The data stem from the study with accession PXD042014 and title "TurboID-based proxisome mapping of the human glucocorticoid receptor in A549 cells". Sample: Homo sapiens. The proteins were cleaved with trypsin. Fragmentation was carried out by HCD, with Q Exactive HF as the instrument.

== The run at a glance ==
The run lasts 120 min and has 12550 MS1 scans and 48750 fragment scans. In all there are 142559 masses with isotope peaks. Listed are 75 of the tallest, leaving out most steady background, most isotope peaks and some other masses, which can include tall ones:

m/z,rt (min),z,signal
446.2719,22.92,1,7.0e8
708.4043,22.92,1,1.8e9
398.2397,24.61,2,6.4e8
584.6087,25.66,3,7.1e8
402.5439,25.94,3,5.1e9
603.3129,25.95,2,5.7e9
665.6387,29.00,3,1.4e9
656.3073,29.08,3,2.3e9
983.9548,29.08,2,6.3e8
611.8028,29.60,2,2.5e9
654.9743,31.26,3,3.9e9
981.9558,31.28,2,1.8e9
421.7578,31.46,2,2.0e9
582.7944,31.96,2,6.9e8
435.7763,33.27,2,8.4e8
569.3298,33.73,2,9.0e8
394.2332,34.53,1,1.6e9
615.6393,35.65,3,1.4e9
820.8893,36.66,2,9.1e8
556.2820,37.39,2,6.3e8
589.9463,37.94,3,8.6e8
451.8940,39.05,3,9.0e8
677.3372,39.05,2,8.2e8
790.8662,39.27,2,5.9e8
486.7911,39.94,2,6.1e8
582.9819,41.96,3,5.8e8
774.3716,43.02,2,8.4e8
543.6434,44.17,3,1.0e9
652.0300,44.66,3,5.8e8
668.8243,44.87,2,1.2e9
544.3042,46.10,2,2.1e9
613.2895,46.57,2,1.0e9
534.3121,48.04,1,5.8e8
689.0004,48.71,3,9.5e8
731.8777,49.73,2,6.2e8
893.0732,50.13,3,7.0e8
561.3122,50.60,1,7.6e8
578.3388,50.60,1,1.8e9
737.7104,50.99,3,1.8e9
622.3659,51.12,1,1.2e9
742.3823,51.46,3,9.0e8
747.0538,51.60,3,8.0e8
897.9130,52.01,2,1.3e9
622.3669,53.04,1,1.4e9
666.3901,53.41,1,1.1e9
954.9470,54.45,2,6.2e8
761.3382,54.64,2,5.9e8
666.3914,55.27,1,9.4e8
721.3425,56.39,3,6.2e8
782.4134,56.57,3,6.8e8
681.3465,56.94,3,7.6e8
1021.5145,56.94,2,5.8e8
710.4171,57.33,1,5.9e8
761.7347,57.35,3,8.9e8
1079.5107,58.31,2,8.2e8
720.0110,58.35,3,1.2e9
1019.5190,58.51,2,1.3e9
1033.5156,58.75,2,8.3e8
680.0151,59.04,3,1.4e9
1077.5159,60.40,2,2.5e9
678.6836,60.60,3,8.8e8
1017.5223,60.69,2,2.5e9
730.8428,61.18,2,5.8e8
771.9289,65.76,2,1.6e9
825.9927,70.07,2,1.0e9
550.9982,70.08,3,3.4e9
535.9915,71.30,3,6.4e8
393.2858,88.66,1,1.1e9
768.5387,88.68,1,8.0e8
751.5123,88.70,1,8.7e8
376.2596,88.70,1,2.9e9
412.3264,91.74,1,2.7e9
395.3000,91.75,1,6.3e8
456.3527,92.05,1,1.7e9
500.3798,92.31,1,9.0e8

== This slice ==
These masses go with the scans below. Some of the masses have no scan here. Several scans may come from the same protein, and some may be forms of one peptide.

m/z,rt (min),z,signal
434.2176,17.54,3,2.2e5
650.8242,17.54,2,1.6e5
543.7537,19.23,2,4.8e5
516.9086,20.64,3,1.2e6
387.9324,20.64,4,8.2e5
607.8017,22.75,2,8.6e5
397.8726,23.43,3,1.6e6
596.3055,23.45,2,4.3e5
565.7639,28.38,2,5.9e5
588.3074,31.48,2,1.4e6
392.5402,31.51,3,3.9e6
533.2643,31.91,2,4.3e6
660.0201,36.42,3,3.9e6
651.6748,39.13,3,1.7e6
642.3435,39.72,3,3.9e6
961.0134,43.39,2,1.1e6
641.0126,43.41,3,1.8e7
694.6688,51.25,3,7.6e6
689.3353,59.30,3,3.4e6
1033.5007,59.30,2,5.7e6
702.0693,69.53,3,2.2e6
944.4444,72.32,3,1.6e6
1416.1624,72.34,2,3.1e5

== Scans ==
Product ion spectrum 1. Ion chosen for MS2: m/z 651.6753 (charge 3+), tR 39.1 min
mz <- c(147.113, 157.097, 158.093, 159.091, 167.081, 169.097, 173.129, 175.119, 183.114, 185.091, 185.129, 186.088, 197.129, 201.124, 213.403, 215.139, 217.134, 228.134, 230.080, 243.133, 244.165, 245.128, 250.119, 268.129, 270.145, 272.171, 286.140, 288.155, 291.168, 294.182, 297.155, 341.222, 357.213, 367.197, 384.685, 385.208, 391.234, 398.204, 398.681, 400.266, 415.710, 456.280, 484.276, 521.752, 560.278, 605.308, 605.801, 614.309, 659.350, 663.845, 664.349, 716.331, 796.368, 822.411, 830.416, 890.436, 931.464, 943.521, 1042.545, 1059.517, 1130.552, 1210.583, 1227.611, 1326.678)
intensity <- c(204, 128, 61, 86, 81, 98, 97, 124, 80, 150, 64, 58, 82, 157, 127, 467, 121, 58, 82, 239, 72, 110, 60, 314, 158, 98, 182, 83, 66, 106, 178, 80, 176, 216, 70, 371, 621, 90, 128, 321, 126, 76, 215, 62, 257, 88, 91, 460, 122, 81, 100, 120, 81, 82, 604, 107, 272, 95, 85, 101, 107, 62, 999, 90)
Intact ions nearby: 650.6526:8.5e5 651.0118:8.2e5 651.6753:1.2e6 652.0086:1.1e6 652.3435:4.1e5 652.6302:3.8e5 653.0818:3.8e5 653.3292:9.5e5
Top candidate: IEPSTVVPAQTPW[+31.9898]DKPR, highly likely
Protein: Presequence protease, mitochondrial (PITRM1, Q5JRX3)
Fragment assignments: {"175.12": "y1+", "272.17": "y2+", "400.27": "y3+", "830.42": "y6+", "415.71": "y6++", "931.46": "y7+", "1059.52": "y8+", "1130.55": "y9+", "1227.61": "y10+", "614.31": "y10++", "1326.68": "y11+", "663.85": "y11++", "243.13": "b2+", "158.09": "y1-NH3+", "716.33": "y5-NH3+", "521.75": "y8-NH3++", "1210.58": "y10-NH3+", "605.31": "y10-H2O++", "605.80": "y10-NH3++", "215.14": "a2+", "157.10": "int PS-CO", "167.08": "int PS-H2O", "169.10": "int PA", "173.13": "int TV-CO", "183.11": "int TV-H2O", "185.09": "int PS", "197.13": "int VP", "201.12": "int TV", "268.13": "int PST-H2O", "270.15": "int STV-H2O", "286.14": "int PST", "288.16": "int STV", "297.16": "int PAQ", "385.21": "int PSTV", "398.20": "int PAQT", "484.28": "int PSTVV", "159.09": "imm. W", "664.35": "y11++ isotope"}

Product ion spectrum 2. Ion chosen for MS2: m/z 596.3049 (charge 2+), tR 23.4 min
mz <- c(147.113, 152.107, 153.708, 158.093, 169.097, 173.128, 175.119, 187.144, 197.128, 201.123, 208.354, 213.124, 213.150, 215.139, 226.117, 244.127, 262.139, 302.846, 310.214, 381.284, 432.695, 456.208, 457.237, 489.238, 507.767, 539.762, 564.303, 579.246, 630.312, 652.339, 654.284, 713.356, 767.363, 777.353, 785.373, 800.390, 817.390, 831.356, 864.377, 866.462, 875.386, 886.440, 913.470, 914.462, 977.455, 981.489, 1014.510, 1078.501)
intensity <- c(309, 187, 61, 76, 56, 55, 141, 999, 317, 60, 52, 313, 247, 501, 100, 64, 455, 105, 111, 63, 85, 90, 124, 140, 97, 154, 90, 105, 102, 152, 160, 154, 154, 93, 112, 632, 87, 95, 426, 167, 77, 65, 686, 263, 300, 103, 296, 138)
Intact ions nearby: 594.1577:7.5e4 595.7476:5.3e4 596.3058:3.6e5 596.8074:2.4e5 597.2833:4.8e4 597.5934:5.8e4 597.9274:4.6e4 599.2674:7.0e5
Top candidate: LTLSM[+15.9949]RPDDK, almost certain
Protein: Presequence protease, mitochondrial (PITRM1, Q5JRX3)
Fragment assignments: {"147.11": "y1+", "262.14": "y2+", "630.31": "y5+", "777.35": "y6+", "864.38": "y7+", "432.70": "y7++", "489.24": "y8++", "1078.50": "y9+", "539.76": "y9++", "215.14": "b2+", "244.13": "y2-H2O+", "456.21": "y4-H2O+", "713.36": "y6-CH4SO+", "800.39": "y7-CH4SO+", "913.47": "y8-CH4SO+", "457.24": "y8-CH4SO++", "197.13": "b2-H2O+", "310.21": "b3-H2O+", "981.49": "b9-CH4SO+", "187.14": "a2+", "564.30": "p-CH4SO++", "173.13": "int LS-CO", "201.12": "int LS"}

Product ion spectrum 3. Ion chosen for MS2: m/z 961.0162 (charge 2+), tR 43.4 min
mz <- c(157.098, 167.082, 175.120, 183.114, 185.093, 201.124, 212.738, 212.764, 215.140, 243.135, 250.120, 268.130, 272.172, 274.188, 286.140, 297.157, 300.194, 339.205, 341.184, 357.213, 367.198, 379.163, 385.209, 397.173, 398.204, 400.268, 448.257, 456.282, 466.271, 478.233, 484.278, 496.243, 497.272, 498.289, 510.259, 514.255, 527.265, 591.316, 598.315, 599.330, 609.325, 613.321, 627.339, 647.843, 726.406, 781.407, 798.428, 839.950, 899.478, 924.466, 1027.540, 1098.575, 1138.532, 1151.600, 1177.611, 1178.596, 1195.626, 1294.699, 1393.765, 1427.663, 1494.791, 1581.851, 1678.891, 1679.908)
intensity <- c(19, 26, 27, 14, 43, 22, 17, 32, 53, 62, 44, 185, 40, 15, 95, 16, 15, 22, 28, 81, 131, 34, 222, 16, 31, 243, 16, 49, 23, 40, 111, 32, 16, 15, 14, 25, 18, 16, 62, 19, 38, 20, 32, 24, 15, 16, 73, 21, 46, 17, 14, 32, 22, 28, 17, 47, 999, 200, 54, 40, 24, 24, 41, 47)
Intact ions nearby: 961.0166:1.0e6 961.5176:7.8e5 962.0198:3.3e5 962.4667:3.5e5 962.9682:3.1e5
Compared with scan 1, this peptide measures about 31.99 Da lighter. Shared peaks include that scan's b2+, y1+, y2+ and y3+. Moved by the same mass: that scan's y6+ to 798.43, y7+ to 899.48, y8+ to 1027.54, y9+ to 1098.58, y10+ to 1195.63.
Top candidate: IEPSTVVPAQTPWDKPR, almost certain
Protein: Presequence protease, mitochondrial (PITRM1, Q5JRX3)
Fragment assignments: {"175.12": "y1+", "272.17": "y2+", "400.27": "y3+", "798.43": "y6+", "899.48": "y7+", "1027.54": "y8+", "1098.58": "y9+", "1195.63": "y10+", "598.32": "y10++", "1294.70": "y11+", "647.84": "y11++", "1393.77": "y12+", "1581.85": "y14+", "1678.89": "y15+", "839.95": "y15++", "243.14": "b2+", "627.34": "b6+", "726.41": "b7+", "781.41": "y6-NH3+", "1177.61": "y10-H2O+", "1178.60": "y10-NH3+", "510.26": "b5-H2O+", "609.33": "b6-H2O+", "215.14": "a2+", "157.10": "int PS-CO", "167.08": "int PS-H2O", "183.11": "int TV-H2O", "185.09": "int PS", "201.12": "int TV", "268.13": "int PST-H2O", "286.14": "int PST", "297.16": "int PAQ", "300.19": "int TVV", "341.18": "int DKP", "385.21": "int PSTV", "398.20": "int PAQT", "484.28": "int PSTVV", "527.27": "int PWDK", "1679.91": "y15+ isotope"}

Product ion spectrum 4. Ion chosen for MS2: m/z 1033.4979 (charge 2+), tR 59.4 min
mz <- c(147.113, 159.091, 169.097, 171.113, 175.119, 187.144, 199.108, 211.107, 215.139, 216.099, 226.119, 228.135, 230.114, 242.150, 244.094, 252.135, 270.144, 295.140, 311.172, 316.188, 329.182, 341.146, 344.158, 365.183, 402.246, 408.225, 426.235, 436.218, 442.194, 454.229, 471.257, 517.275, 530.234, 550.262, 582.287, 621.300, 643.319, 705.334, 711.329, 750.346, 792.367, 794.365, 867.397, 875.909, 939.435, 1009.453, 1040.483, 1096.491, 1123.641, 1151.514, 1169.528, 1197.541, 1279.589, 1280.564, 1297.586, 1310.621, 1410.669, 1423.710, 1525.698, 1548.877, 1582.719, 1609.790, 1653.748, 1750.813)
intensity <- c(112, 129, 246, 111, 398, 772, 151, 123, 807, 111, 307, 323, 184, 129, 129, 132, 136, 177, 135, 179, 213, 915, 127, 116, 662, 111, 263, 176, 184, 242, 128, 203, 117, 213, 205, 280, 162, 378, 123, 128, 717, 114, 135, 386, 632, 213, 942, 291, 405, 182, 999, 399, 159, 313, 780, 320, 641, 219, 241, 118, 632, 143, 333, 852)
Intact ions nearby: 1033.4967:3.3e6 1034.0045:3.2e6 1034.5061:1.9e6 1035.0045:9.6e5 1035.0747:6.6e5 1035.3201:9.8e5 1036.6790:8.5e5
Top candidate: TLTPAGDLQETFSGMDQVR, almost certain
Protein: Presequence protease, mitochondrial (PITRM1, Q5JRX3)
Fragment assignments: {"175.12": "y1+", "402.25": "y3+", "517.28": "y4+", "705.33": "y6+", "792.37": "y7+", "939.44": "y8+", "1040.48": "y9+", "1169.53": "y10+", "1297.59": "y11+", "1410.67": "y12+", "1525.70": "y13+", "1582.72": "y14+", "1653.75": "y15+", "1750.81": "y16+", "875.91": "y16++", "215.14": "b2+", "316.19": "b3+", "1151.51": "y10-H2O+", "1280.56": "y11-NH3+", "867.40": "y16-NH3++", "187.14": "a2+", "169.10": "int PA", "171.11": "int TP-CO", "199.11": "int TP", "216.10": "int DQ-CO", "226.12": "int PAG", "228.14": "int QV", "242.15": "int LQ", "244.09": "int DQ", "252.14": "int TPA-H2O", "270.14": "int TPA", "341.15": "int PAGD", "454.23": "int PAGDL", "582.29": "int PAGDLQ"}

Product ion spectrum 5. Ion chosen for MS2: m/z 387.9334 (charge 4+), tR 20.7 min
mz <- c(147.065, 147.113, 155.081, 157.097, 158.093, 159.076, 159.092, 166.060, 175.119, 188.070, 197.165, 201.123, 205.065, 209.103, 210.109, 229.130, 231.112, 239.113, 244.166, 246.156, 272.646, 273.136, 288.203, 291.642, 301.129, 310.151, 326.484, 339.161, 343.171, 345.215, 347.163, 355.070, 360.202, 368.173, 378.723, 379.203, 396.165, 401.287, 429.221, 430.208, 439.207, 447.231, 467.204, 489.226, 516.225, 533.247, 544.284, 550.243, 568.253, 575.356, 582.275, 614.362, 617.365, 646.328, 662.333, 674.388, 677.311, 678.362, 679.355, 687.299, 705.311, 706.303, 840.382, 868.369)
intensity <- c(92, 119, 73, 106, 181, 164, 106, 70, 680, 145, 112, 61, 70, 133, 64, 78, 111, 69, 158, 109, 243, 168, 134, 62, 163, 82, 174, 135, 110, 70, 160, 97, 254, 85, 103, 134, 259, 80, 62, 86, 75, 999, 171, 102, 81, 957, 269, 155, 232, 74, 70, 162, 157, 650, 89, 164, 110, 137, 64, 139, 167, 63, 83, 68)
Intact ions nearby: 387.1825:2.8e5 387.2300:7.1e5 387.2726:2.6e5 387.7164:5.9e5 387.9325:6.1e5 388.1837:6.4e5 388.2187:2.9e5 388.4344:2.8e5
Top candidate: [-17.0265]-QFHATHYHPSNAR, almost certain
Protein: Presequence protease, mitochondrial (PITRM1, Q5JRX3)
Fragment assignments: {"175.12": "y1+", "246.16": "y2+", "360.20": "y3+", "447.23": "y4+", "544.28": "y5+", "272.65": "y5++", "396.17": "b3+", "467.20": "b4+", "568.25": "b5+", "705.31": "b6+", "868.37": "b7+", "158.09": "y1-NH3+", "229.13": "y2-NH3+", "343.17": "y3-NH3+", "429.22": "y4-H2O+", "430.21": "y4-NH3+", "533.25": "y9-NH3++", "550.24": "b5-H2O+", "687.30": "b6-H2O+", "231.11": "a2+", "439.21": "a4+", "677.31": "a6+", "840.38": "a7+", "209.10": "int HA", "239.11": "int TH", "273.14": "int HY-CO", "301.13": "int HY", "310.15": "int HAT"}

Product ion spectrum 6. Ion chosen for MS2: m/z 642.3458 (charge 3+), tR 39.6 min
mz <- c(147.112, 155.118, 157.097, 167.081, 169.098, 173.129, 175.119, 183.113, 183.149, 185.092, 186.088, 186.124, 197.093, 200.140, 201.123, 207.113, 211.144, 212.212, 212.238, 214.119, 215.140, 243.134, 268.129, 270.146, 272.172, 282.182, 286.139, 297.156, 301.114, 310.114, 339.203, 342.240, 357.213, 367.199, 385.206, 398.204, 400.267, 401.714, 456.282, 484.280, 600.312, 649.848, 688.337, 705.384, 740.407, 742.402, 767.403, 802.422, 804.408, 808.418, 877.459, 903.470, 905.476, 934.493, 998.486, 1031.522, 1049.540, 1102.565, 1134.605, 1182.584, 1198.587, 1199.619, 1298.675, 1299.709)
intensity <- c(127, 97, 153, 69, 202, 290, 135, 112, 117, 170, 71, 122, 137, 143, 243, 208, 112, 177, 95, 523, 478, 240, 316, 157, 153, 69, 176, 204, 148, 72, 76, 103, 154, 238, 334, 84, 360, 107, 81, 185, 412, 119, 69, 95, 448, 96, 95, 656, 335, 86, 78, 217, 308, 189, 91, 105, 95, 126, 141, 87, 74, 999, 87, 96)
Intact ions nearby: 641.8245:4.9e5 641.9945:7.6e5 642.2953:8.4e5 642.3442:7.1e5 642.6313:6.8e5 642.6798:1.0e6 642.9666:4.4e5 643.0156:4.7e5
Compared with scan 3, the neutral mass is about 4.00 Da heavier. The peaks in common include scan 3's b2+, y1+, y2+ and y3+. Shifted by that mass: that scan's y6+ to 802.42, y7+ to 903.47, y8+ to 1031.52, y9+ to 1102.57, y10+ to 1199.62.
Top candidate: IEPSTVVPAQTPW[+3.9949]DKPR, highly likely
Protein: Presequence protease, mitochondrial (PITRM1, Q5JRX3)
Fragment assignments: {"175.12": "y1+", "272.17": "y2+", "400.27": "y3+", "802.42": "y6+", "401.71": "y6++", "903.47": "y7+", "1031.52": "y8+", "1102.57": "y9+", "1199.62": "y10+", "600.31": "y10++", "1298.68": "y11+", "649.85": "y11++", "243.13": "b2+", "688.34": "y5-NH3+", "1182.58": "y10-NH3+", "215.14": "a2+", "268.13": "int PST-H2O", "286.14": "int PST", "297.16": "int PAQ", "385.21": "int PSTV", "398.20": "int PAQT", "484.28": "int PSTVV"}

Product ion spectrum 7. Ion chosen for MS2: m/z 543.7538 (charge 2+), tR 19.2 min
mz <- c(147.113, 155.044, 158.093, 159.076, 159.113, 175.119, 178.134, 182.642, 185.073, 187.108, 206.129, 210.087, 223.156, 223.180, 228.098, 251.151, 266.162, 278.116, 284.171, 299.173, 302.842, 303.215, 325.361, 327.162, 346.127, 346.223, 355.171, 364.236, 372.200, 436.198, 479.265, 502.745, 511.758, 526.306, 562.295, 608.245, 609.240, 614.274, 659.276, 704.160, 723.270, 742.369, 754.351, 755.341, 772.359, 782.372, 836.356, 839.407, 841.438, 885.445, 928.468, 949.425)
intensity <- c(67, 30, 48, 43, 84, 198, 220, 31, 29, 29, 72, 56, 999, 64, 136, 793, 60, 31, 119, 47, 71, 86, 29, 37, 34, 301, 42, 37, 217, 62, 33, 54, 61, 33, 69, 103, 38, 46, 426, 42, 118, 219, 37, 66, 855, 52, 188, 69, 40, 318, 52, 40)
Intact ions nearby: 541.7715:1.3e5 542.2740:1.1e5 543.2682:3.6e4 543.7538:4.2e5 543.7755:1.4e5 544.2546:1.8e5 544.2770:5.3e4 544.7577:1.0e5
Top candidate: HLLN[+0.9840]GDNM[+15.9949]R, almost certain
Protein: Presequence protease, mitochondrial (PITRM1, Q5JRX3)
Fragment assignments: {"175.12": "y1+", "436.20": "y3+", "608.25": "y5+", "723.27": "y6+", "836.36": "y7+", "251.15": "b2+", "364.24": "b3+", "479.27": "b4+", "158.09": "y1-NH3+", "372.20": "y3-CH4SO+", "659.28": "y6-CH4SO+", "772.36": "y7-CH4SO+", "885.45": "y8-CH4SO+", "346.22": "b3-H2O+", "223.16": "a2+", "511.76": "p-CH4SO++"}

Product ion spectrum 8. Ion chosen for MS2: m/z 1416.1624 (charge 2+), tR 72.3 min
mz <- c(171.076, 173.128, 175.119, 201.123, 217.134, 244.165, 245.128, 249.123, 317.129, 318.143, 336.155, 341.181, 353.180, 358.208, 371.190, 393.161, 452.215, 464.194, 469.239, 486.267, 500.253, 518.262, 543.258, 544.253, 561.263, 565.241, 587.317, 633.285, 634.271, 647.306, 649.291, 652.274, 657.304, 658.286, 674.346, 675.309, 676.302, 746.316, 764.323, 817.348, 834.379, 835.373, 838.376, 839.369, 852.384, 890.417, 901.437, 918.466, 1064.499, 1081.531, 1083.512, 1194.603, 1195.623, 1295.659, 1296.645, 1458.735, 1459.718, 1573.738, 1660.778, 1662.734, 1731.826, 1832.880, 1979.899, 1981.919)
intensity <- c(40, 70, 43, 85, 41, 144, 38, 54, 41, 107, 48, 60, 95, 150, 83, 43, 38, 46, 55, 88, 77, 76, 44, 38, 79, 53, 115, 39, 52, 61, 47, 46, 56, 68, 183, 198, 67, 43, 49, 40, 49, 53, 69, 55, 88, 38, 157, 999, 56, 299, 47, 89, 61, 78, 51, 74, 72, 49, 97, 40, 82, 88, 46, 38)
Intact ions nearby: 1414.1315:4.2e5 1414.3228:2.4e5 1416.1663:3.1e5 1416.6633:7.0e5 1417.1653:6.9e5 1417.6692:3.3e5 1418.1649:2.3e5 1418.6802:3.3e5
Top candidate: SLSTFMNAFTASDYTLYPFSTQNPK, almost certain
Protein: Presequence protease, mitochondrial (PITRM1, Q5JRX3)
Fragment assignments: {"244.17": "y2+", "358.21": "y3+", "486.27": "y4+", "587.32": "y5+", "674.35": "y6+", "918.47": "y8+", "1081.53": "y9+", "1194.60": "y10+", "1295.66": "y11+", "1458.74": "y12+", "1573.74": "y13+", "1660.78": "y14+", "1731.83": "y15+", "1832.88": "y16+", "201.12": "b2+", "852.38": "b8+", "341.18": "y3-NH3+", "469.24": "y4-NH3+", "901.44": "y8-NH3+", "1064.50": "y9-NH3+", "371.19": "b4-H2O+", "518.26": "b5-H2O+", "764.32": "b7-NH3+", "834.38": "b8-H2O+", "835.37": "b8-NH3+", "173.13": "a2+", "217.13": "int PF-CO", "245.13": "int PF", "249.12": "int TF", "317.13": "int MNA", "318.14": "int STF-H2O", "336.16": "int STF", "393.16": "int FMN", "464.19": "int FMNA", "561.26": "int PFSTQ", "675.31": "int PFSTQN"}

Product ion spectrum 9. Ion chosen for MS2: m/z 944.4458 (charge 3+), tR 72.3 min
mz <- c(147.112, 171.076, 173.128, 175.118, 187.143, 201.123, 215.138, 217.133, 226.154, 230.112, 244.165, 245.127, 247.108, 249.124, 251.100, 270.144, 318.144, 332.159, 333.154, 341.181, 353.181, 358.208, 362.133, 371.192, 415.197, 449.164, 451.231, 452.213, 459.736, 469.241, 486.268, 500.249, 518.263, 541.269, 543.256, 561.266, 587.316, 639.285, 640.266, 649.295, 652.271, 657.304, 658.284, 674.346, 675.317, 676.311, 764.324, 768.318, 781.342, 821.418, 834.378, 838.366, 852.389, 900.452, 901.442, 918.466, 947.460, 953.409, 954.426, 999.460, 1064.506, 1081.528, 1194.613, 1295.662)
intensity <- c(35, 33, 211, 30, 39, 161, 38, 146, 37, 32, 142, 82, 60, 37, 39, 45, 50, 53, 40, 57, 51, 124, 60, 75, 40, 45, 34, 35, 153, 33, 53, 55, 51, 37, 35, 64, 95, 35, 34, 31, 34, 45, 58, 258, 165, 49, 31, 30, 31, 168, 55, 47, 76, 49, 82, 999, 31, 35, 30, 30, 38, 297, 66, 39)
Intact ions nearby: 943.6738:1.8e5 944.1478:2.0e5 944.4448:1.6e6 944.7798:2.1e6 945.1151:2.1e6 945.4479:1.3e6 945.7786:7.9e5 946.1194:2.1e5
Same neutral mass as scan 8, in a different charge state and at about the same time. The peaks in common include that scan's y3+, y4+, y5+, y6+, y8+, y9+, y10+ and y11+.
Top candidate: SLSTFMNAFTASDYTLYPFSTQNPK, almost certain
Protein: Presequence protease, mitochondrial (PITRM1, Q5JRX3)
Fragment assignments: {"147.11": "y1+", "244.17": "y2+", "358.21": "y3+", "486.27": "y4+", "587.32": "y5+", "674.35": "y6+", "821.42": "y7+", "918.47": "y8+", "459.74": "y8++", "1081.53": "y9+", "541.27": "y9++", "1194.61": "y10+", "1295.66": "y11+", "201.12": "b2+", "852.39": "b8+", "999.46": "b9+", "226.15": "y2-H2O+", "341.18": "y3-NH3+", "469.24": "y4-NH3+", "900.45": "y8-H2O+", "901.44": "y8-NH3+", "1064.51": "y9-NH3+", "270.14": "b3-H2O+", "371.19": "b4-H2O+", "518.26": "b5-H2O+", "649.30": "b6-H2O+", "764.32": "b7-NH3+", "834.38": "b8-H2O+", "173.13": "a2+", "187.14": "int TL-CO", "215.14": "int TL", "217.13": "int PF-CO", "230.11": "int TQ", "245.13": "int PF", "249.12": "int TF", "332.16": "int PFS", "333.15": "int NAF", "561.27": "int PFSTQ"}

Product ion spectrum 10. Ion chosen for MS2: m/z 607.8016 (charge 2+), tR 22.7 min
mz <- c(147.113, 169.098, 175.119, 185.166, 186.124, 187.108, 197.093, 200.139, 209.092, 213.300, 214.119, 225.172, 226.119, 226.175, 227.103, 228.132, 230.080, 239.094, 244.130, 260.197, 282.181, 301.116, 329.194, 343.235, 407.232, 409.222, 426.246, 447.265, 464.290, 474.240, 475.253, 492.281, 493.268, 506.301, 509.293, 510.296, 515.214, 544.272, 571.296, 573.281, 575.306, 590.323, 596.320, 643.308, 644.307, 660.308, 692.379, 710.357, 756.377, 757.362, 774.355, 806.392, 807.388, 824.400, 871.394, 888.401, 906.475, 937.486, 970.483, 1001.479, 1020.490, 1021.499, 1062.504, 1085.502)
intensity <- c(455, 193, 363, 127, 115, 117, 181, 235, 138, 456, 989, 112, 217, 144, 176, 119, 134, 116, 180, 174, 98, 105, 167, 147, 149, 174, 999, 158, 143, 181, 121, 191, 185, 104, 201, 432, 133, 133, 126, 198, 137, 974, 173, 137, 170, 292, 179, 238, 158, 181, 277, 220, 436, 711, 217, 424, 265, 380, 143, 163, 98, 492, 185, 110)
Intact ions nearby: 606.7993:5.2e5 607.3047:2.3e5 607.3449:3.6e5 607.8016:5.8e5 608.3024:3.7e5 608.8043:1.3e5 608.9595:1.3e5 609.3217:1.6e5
Top candidate: VNINNSM[+15.9949]PPGR, almost certain
Protein: CREB-binding protein (CREBBP, Q92793)
Fragment assignments: {"175.12": "y1+", "329.19": "y3+", "426.25": "y4+", "573.28": "y5+", "660.31": "y6+", "774.36": "y7+", "888.40": "y8+", "1001.48": "y9+", "214.12": "b2+", "409.22": "y4-NH3+", "710.36": "y7-CH4SO+", "824.40": "y8-CH4SO+", "937.49": "y9-CH4SO+", "197.09": "b2-NH3+", "186.12": "a2+"}

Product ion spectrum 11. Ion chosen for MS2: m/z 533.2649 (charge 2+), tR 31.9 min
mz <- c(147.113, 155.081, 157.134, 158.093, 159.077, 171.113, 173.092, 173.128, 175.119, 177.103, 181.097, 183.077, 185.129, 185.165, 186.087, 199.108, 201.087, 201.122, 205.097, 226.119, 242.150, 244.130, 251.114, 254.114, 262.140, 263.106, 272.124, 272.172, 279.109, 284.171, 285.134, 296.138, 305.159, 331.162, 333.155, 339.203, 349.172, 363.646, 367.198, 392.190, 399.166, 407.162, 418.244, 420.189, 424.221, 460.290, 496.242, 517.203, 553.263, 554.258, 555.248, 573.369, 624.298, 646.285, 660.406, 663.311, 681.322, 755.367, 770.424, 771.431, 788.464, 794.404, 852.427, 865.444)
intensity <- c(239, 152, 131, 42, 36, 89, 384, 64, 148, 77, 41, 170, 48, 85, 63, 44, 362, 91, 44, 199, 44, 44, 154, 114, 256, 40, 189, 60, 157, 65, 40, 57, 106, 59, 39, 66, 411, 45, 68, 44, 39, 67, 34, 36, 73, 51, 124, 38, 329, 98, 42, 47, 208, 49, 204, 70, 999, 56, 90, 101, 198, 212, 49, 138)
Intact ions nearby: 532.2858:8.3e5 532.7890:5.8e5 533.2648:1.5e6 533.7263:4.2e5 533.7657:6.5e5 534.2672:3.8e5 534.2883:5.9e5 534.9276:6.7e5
Top candidate: EAALGAGFSDK, almost certain
Protein: Trifunctional enzyme subunit beta, mitochondrial (HADHB, P55084)
Fragment assignments: {"147.11": "y1+", "262.14": "y2+", "349.17": "y3+", "496.24": "y4+", "553.26": "y5+", "624.30": "y6+", "681.32": "y7+", "794.40": "y8+", "865.44": "y9+", "201.09": "b2+", "272.12": "b3+", "331.16": "y3-H2O+", "663.31": "y7-H2O+", "183.08": "b2-H2O+", "254.11": "b3-H2O+", "367.20": "b4-H2O+", "424.22": "b5-H2O+", "173.09": "a2+", "244.13": "a3+", "157.13": "int AL-CO", "171.11": "int LG", "177.10": "int GF-CO", "185.13": "int AL", "186.09": "int GAG", "205.10": "int GF", "242.15": "int ALG", "333.16": "int GAGF"}

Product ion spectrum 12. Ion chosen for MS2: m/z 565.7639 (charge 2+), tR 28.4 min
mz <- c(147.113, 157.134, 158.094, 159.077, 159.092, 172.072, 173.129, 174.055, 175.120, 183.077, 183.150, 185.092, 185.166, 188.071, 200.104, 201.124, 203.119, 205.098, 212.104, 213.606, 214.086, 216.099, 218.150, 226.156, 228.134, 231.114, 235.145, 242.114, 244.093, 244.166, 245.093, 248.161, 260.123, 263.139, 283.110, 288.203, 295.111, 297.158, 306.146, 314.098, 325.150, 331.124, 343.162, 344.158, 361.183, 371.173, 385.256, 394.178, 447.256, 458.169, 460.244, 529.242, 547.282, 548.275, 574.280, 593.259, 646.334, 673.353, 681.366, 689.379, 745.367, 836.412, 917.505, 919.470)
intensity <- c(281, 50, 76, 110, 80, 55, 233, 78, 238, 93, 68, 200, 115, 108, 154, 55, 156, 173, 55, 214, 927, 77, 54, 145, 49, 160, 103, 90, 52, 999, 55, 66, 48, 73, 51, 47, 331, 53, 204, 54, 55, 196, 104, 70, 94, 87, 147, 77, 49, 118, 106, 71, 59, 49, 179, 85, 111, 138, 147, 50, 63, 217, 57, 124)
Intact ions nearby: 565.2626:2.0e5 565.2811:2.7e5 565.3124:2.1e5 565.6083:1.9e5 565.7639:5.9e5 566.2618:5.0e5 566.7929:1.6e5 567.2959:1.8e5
Top candidate: FM[+15.9949]YVSQDPK, almost certain
Protein: Trifunctional enzyme subunit beta, mitochondrial (HADHB, P55084)
Fragment assignments: {"147.11": "y1+", "244.17": "y2+", "574.28": "y5+", "673.35": "y6+", "836.41": "y7+", "295.11": "b2+", "458.17": "b3+", "226.16": "y2-H2O+", "231.11": "b2-CH4SO+", "394.18": "b3-CH4SO+", "331.12": "int SQD"}

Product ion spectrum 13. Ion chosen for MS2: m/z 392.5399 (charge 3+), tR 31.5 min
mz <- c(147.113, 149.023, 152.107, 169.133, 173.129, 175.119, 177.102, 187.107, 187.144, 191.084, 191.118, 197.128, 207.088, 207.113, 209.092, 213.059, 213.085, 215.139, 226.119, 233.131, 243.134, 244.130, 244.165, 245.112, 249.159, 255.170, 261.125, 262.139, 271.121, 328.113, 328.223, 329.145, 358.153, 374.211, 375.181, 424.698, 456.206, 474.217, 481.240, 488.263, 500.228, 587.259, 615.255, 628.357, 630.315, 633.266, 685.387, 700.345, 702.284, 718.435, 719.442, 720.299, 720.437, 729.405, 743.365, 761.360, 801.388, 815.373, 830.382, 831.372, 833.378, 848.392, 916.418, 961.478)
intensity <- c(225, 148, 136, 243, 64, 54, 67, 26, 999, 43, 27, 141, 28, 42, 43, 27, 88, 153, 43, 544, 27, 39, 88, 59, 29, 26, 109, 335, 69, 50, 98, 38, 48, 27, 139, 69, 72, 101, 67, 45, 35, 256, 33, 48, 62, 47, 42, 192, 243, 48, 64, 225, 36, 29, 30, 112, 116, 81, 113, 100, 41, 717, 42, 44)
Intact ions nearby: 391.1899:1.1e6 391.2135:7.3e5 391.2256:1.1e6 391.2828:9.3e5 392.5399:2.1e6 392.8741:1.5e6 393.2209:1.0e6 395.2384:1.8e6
Against scan 2, the neutral mass is about 16.00 Da lighter. Shared peaks include that scan's b2+, y1+, y2+ and y5+. Moved by the same mass, divided by the ion's charge: scan 2's y6+ to 761.36, y7+ to 848.39, y7++ to 424.70, y8++ to 481.24.
Top candidate: LTLSMRPDDK, almost certain
Protein: Presequence protease, mitochondrial (PITRM1, Q5JRX3)
Fragment assignments: {"147.11": "y1+", "262.14": "y2+", "474.22": "y4+", "630.32": "y5+", "761.36": "y6+", "848.39": "y7+", "424.70": "y7++", "961.48": "y8+", "481.24": "y8++", "215.14": "b2+", "328.22": "b3+", "244.13": "y2-H2O+", "245.11": "y2-NH3+", "456.21": "y4-H2O+", "830.38": "y7-H2O+", "831.37": "y7-NH3+", "197.13": "b2-H2O+", "187.14": "a2+", "213.09": "int PD", "328.11": "int PDD", "375.18": "int SMR", "488.26": "int LSMR", "500.23": "int MRPD"}

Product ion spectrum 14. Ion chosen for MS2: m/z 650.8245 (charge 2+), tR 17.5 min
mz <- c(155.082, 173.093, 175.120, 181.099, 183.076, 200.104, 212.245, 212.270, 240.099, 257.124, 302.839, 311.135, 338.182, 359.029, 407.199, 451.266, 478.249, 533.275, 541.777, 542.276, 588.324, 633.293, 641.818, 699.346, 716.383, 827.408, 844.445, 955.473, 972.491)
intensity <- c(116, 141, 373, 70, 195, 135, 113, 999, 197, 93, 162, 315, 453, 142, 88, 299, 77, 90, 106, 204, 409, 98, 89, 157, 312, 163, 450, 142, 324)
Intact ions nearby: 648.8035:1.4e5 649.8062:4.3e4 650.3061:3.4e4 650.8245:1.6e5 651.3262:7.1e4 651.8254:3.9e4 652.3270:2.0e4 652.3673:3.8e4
Top candidate: EAQQQQHLYR, almost certain
Protein: CREB-binding protein (CREBBP, Q92793)
Fragment assignments: {"175.12": "y1+", "338.18": "y2+", "451.27": "y3+", "588.32": "y4+", "716.38": "y5+", "844.45": "y6+", "972.49": "y7+", "827.41": "y6-NH3+", "955.47": "y7-NH3+", "183.08": "b2-H2O+", "311.14": "b3-H2O+", "173.09": "a2+", "641.82": "p-H2O++", "200.10": "int AQ", "257.12": "int QQ", "542.28": "int QHLY"}

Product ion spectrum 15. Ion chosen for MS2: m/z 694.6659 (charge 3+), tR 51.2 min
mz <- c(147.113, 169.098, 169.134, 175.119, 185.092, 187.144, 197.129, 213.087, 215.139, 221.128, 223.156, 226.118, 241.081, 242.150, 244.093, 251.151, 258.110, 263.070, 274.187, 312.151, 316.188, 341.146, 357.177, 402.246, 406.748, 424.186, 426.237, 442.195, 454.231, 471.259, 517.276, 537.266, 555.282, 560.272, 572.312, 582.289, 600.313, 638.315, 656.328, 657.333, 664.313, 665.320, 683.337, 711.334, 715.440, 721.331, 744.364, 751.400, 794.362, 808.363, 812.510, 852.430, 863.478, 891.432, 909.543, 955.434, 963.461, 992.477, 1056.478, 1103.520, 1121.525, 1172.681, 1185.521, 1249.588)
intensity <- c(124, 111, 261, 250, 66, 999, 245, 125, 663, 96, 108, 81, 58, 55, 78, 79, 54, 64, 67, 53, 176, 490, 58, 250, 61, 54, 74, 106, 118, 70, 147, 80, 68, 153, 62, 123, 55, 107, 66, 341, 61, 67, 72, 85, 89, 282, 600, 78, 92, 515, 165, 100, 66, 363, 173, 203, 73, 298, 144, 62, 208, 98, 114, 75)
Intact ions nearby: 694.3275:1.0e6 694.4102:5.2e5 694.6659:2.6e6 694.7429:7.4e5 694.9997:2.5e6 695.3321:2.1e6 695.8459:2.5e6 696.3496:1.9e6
Against scan 4, the neutral mass is about 15.99 Da heavier. Recurring here: that scan's b2+, b3+, y1+, y3+ and y4+. Moved by the same mass: scan 4's y6+ to 721.33, y7+ to 808.36, y8+ to 955.43, y9+ to 1056.48, y10+ to 1185.52.
Top candidate: TLTPAGDLQETFSGM[+15.9949]DQVR, almost certain
Protein: Presequence protease, mitochondrial (PITRM1, Q5JRX3)
Fragment assignments: {"175.12": "y1+", "274.19": "y2+", "402.25": "y3+", "517.28": "y4+", "664.31": "y5+", "721.33": "y6+", "808.36": "y7+", "955.43": "y8+", "1056.48": "y9+", "1185.52": "y10+", "215.14": "b2+", "316.19": "b3+", "656.33": "b7+", "600.31": "y5-CH4SO+", "657.33": "y6-CH4SO+", "744.36": "y7-CH4SO+", "891.43": "y8-CH4SO+", "992.48": "y9-CH4SO+", "1121.53": "y10-CH4SO+", "1249.59": "y11-CH4SO+", "197.13": "b2-H2O+", "638.32": "b7-H2O+", "751.40": "b8-H2O+", "187.14": "a2+", "169.10": "int PA", "226.12": "int PAG", "242.15": "int LQ", "244.09": "int DQ", "258.11": "int QE", "263.07": "int M[+15.9949]D", "341.15": "int PAGD", "357.18": "int DLQ", "454.23": "int PAGDL", "582.29": "int PAGDLQ"}

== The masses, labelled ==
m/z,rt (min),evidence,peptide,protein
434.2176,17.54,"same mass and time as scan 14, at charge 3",EAQQQQHLYR,CREBBP
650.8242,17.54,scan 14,EAQQQQHLYR,CREBBP
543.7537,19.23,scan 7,HLLN[+0.9840]GDNM[+15.9949]R,PITRM1
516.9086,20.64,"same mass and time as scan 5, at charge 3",[-17.0265]-QFHATHYHPSNAR,PITRM1
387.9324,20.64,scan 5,[-17.0265]-QFHATHYHPSNAR,PITRM1
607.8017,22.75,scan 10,VNINNSM[+15.9949]PPGR,CREBBP
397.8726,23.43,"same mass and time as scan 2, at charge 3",LTLSM[+15.9949]RPDDK,PITRM1
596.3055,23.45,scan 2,LTLSM[+15.9949]RPDDK,PITRM1
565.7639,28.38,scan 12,FM[+15.9949]YVSQDPK,HADHB
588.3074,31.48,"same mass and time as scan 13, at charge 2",LTLSMRPDDK,PITRM1
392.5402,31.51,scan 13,LTLSMRPDDK,PITRM1
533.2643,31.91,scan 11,EAALGAGFSDK,HADHB
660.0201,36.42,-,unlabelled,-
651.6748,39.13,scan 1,IEPSTVVPAQTPW[+31.9898]DKPR,PITRM1
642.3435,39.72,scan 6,IEPSTVVPAQTPW[+3.9949]DKPR,PITRM1
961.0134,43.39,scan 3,IEPSTVVPAQTPWDKPR,PITRM1
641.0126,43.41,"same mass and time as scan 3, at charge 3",IEPSTVVPAQTPWDKPR,PITRM1
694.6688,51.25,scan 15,TLTPAGDLQETFSGM[+15.9949]DQVR,PITRM1
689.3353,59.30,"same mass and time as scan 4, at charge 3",TLTPAGDLQETFSGMDQVR,PITRM1
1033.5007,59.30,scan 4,TLTPAGDLQETFSGMDQVR,PITRM1
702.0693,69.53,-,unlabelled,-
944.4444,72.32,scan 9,SLSTFMNAFTASDYTLYPFSTQNPK,PITRM1
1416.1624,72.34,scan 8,SLSTFMNAFTASDYTLYPFSTQNPK,PITRM1

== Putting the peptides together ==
- Scans 1, 2, 3, 4, 5, 6, 7, 8, 9, 13 and 15: 6 peptides of Presequence protease, mitochondrial (PITRM1, Q5JRX3). These scans cover residues 130-154, 252-264, 291-307, 500-509, 729-747 and 771-779 of its 1037 residues.
- Scans 10 and 14: 2 peptides of CREB-binding protein (CREBBP, Q92793). These scans cover residues 1965-1985 of its 2442 residues.
- Scans 11 and 12: 2 peptides of Trifunctional enzyme subunit beta, mitochondrial (HADHB, P55084). These scans cover residues 118-128 and 340-348 of its 474 residues.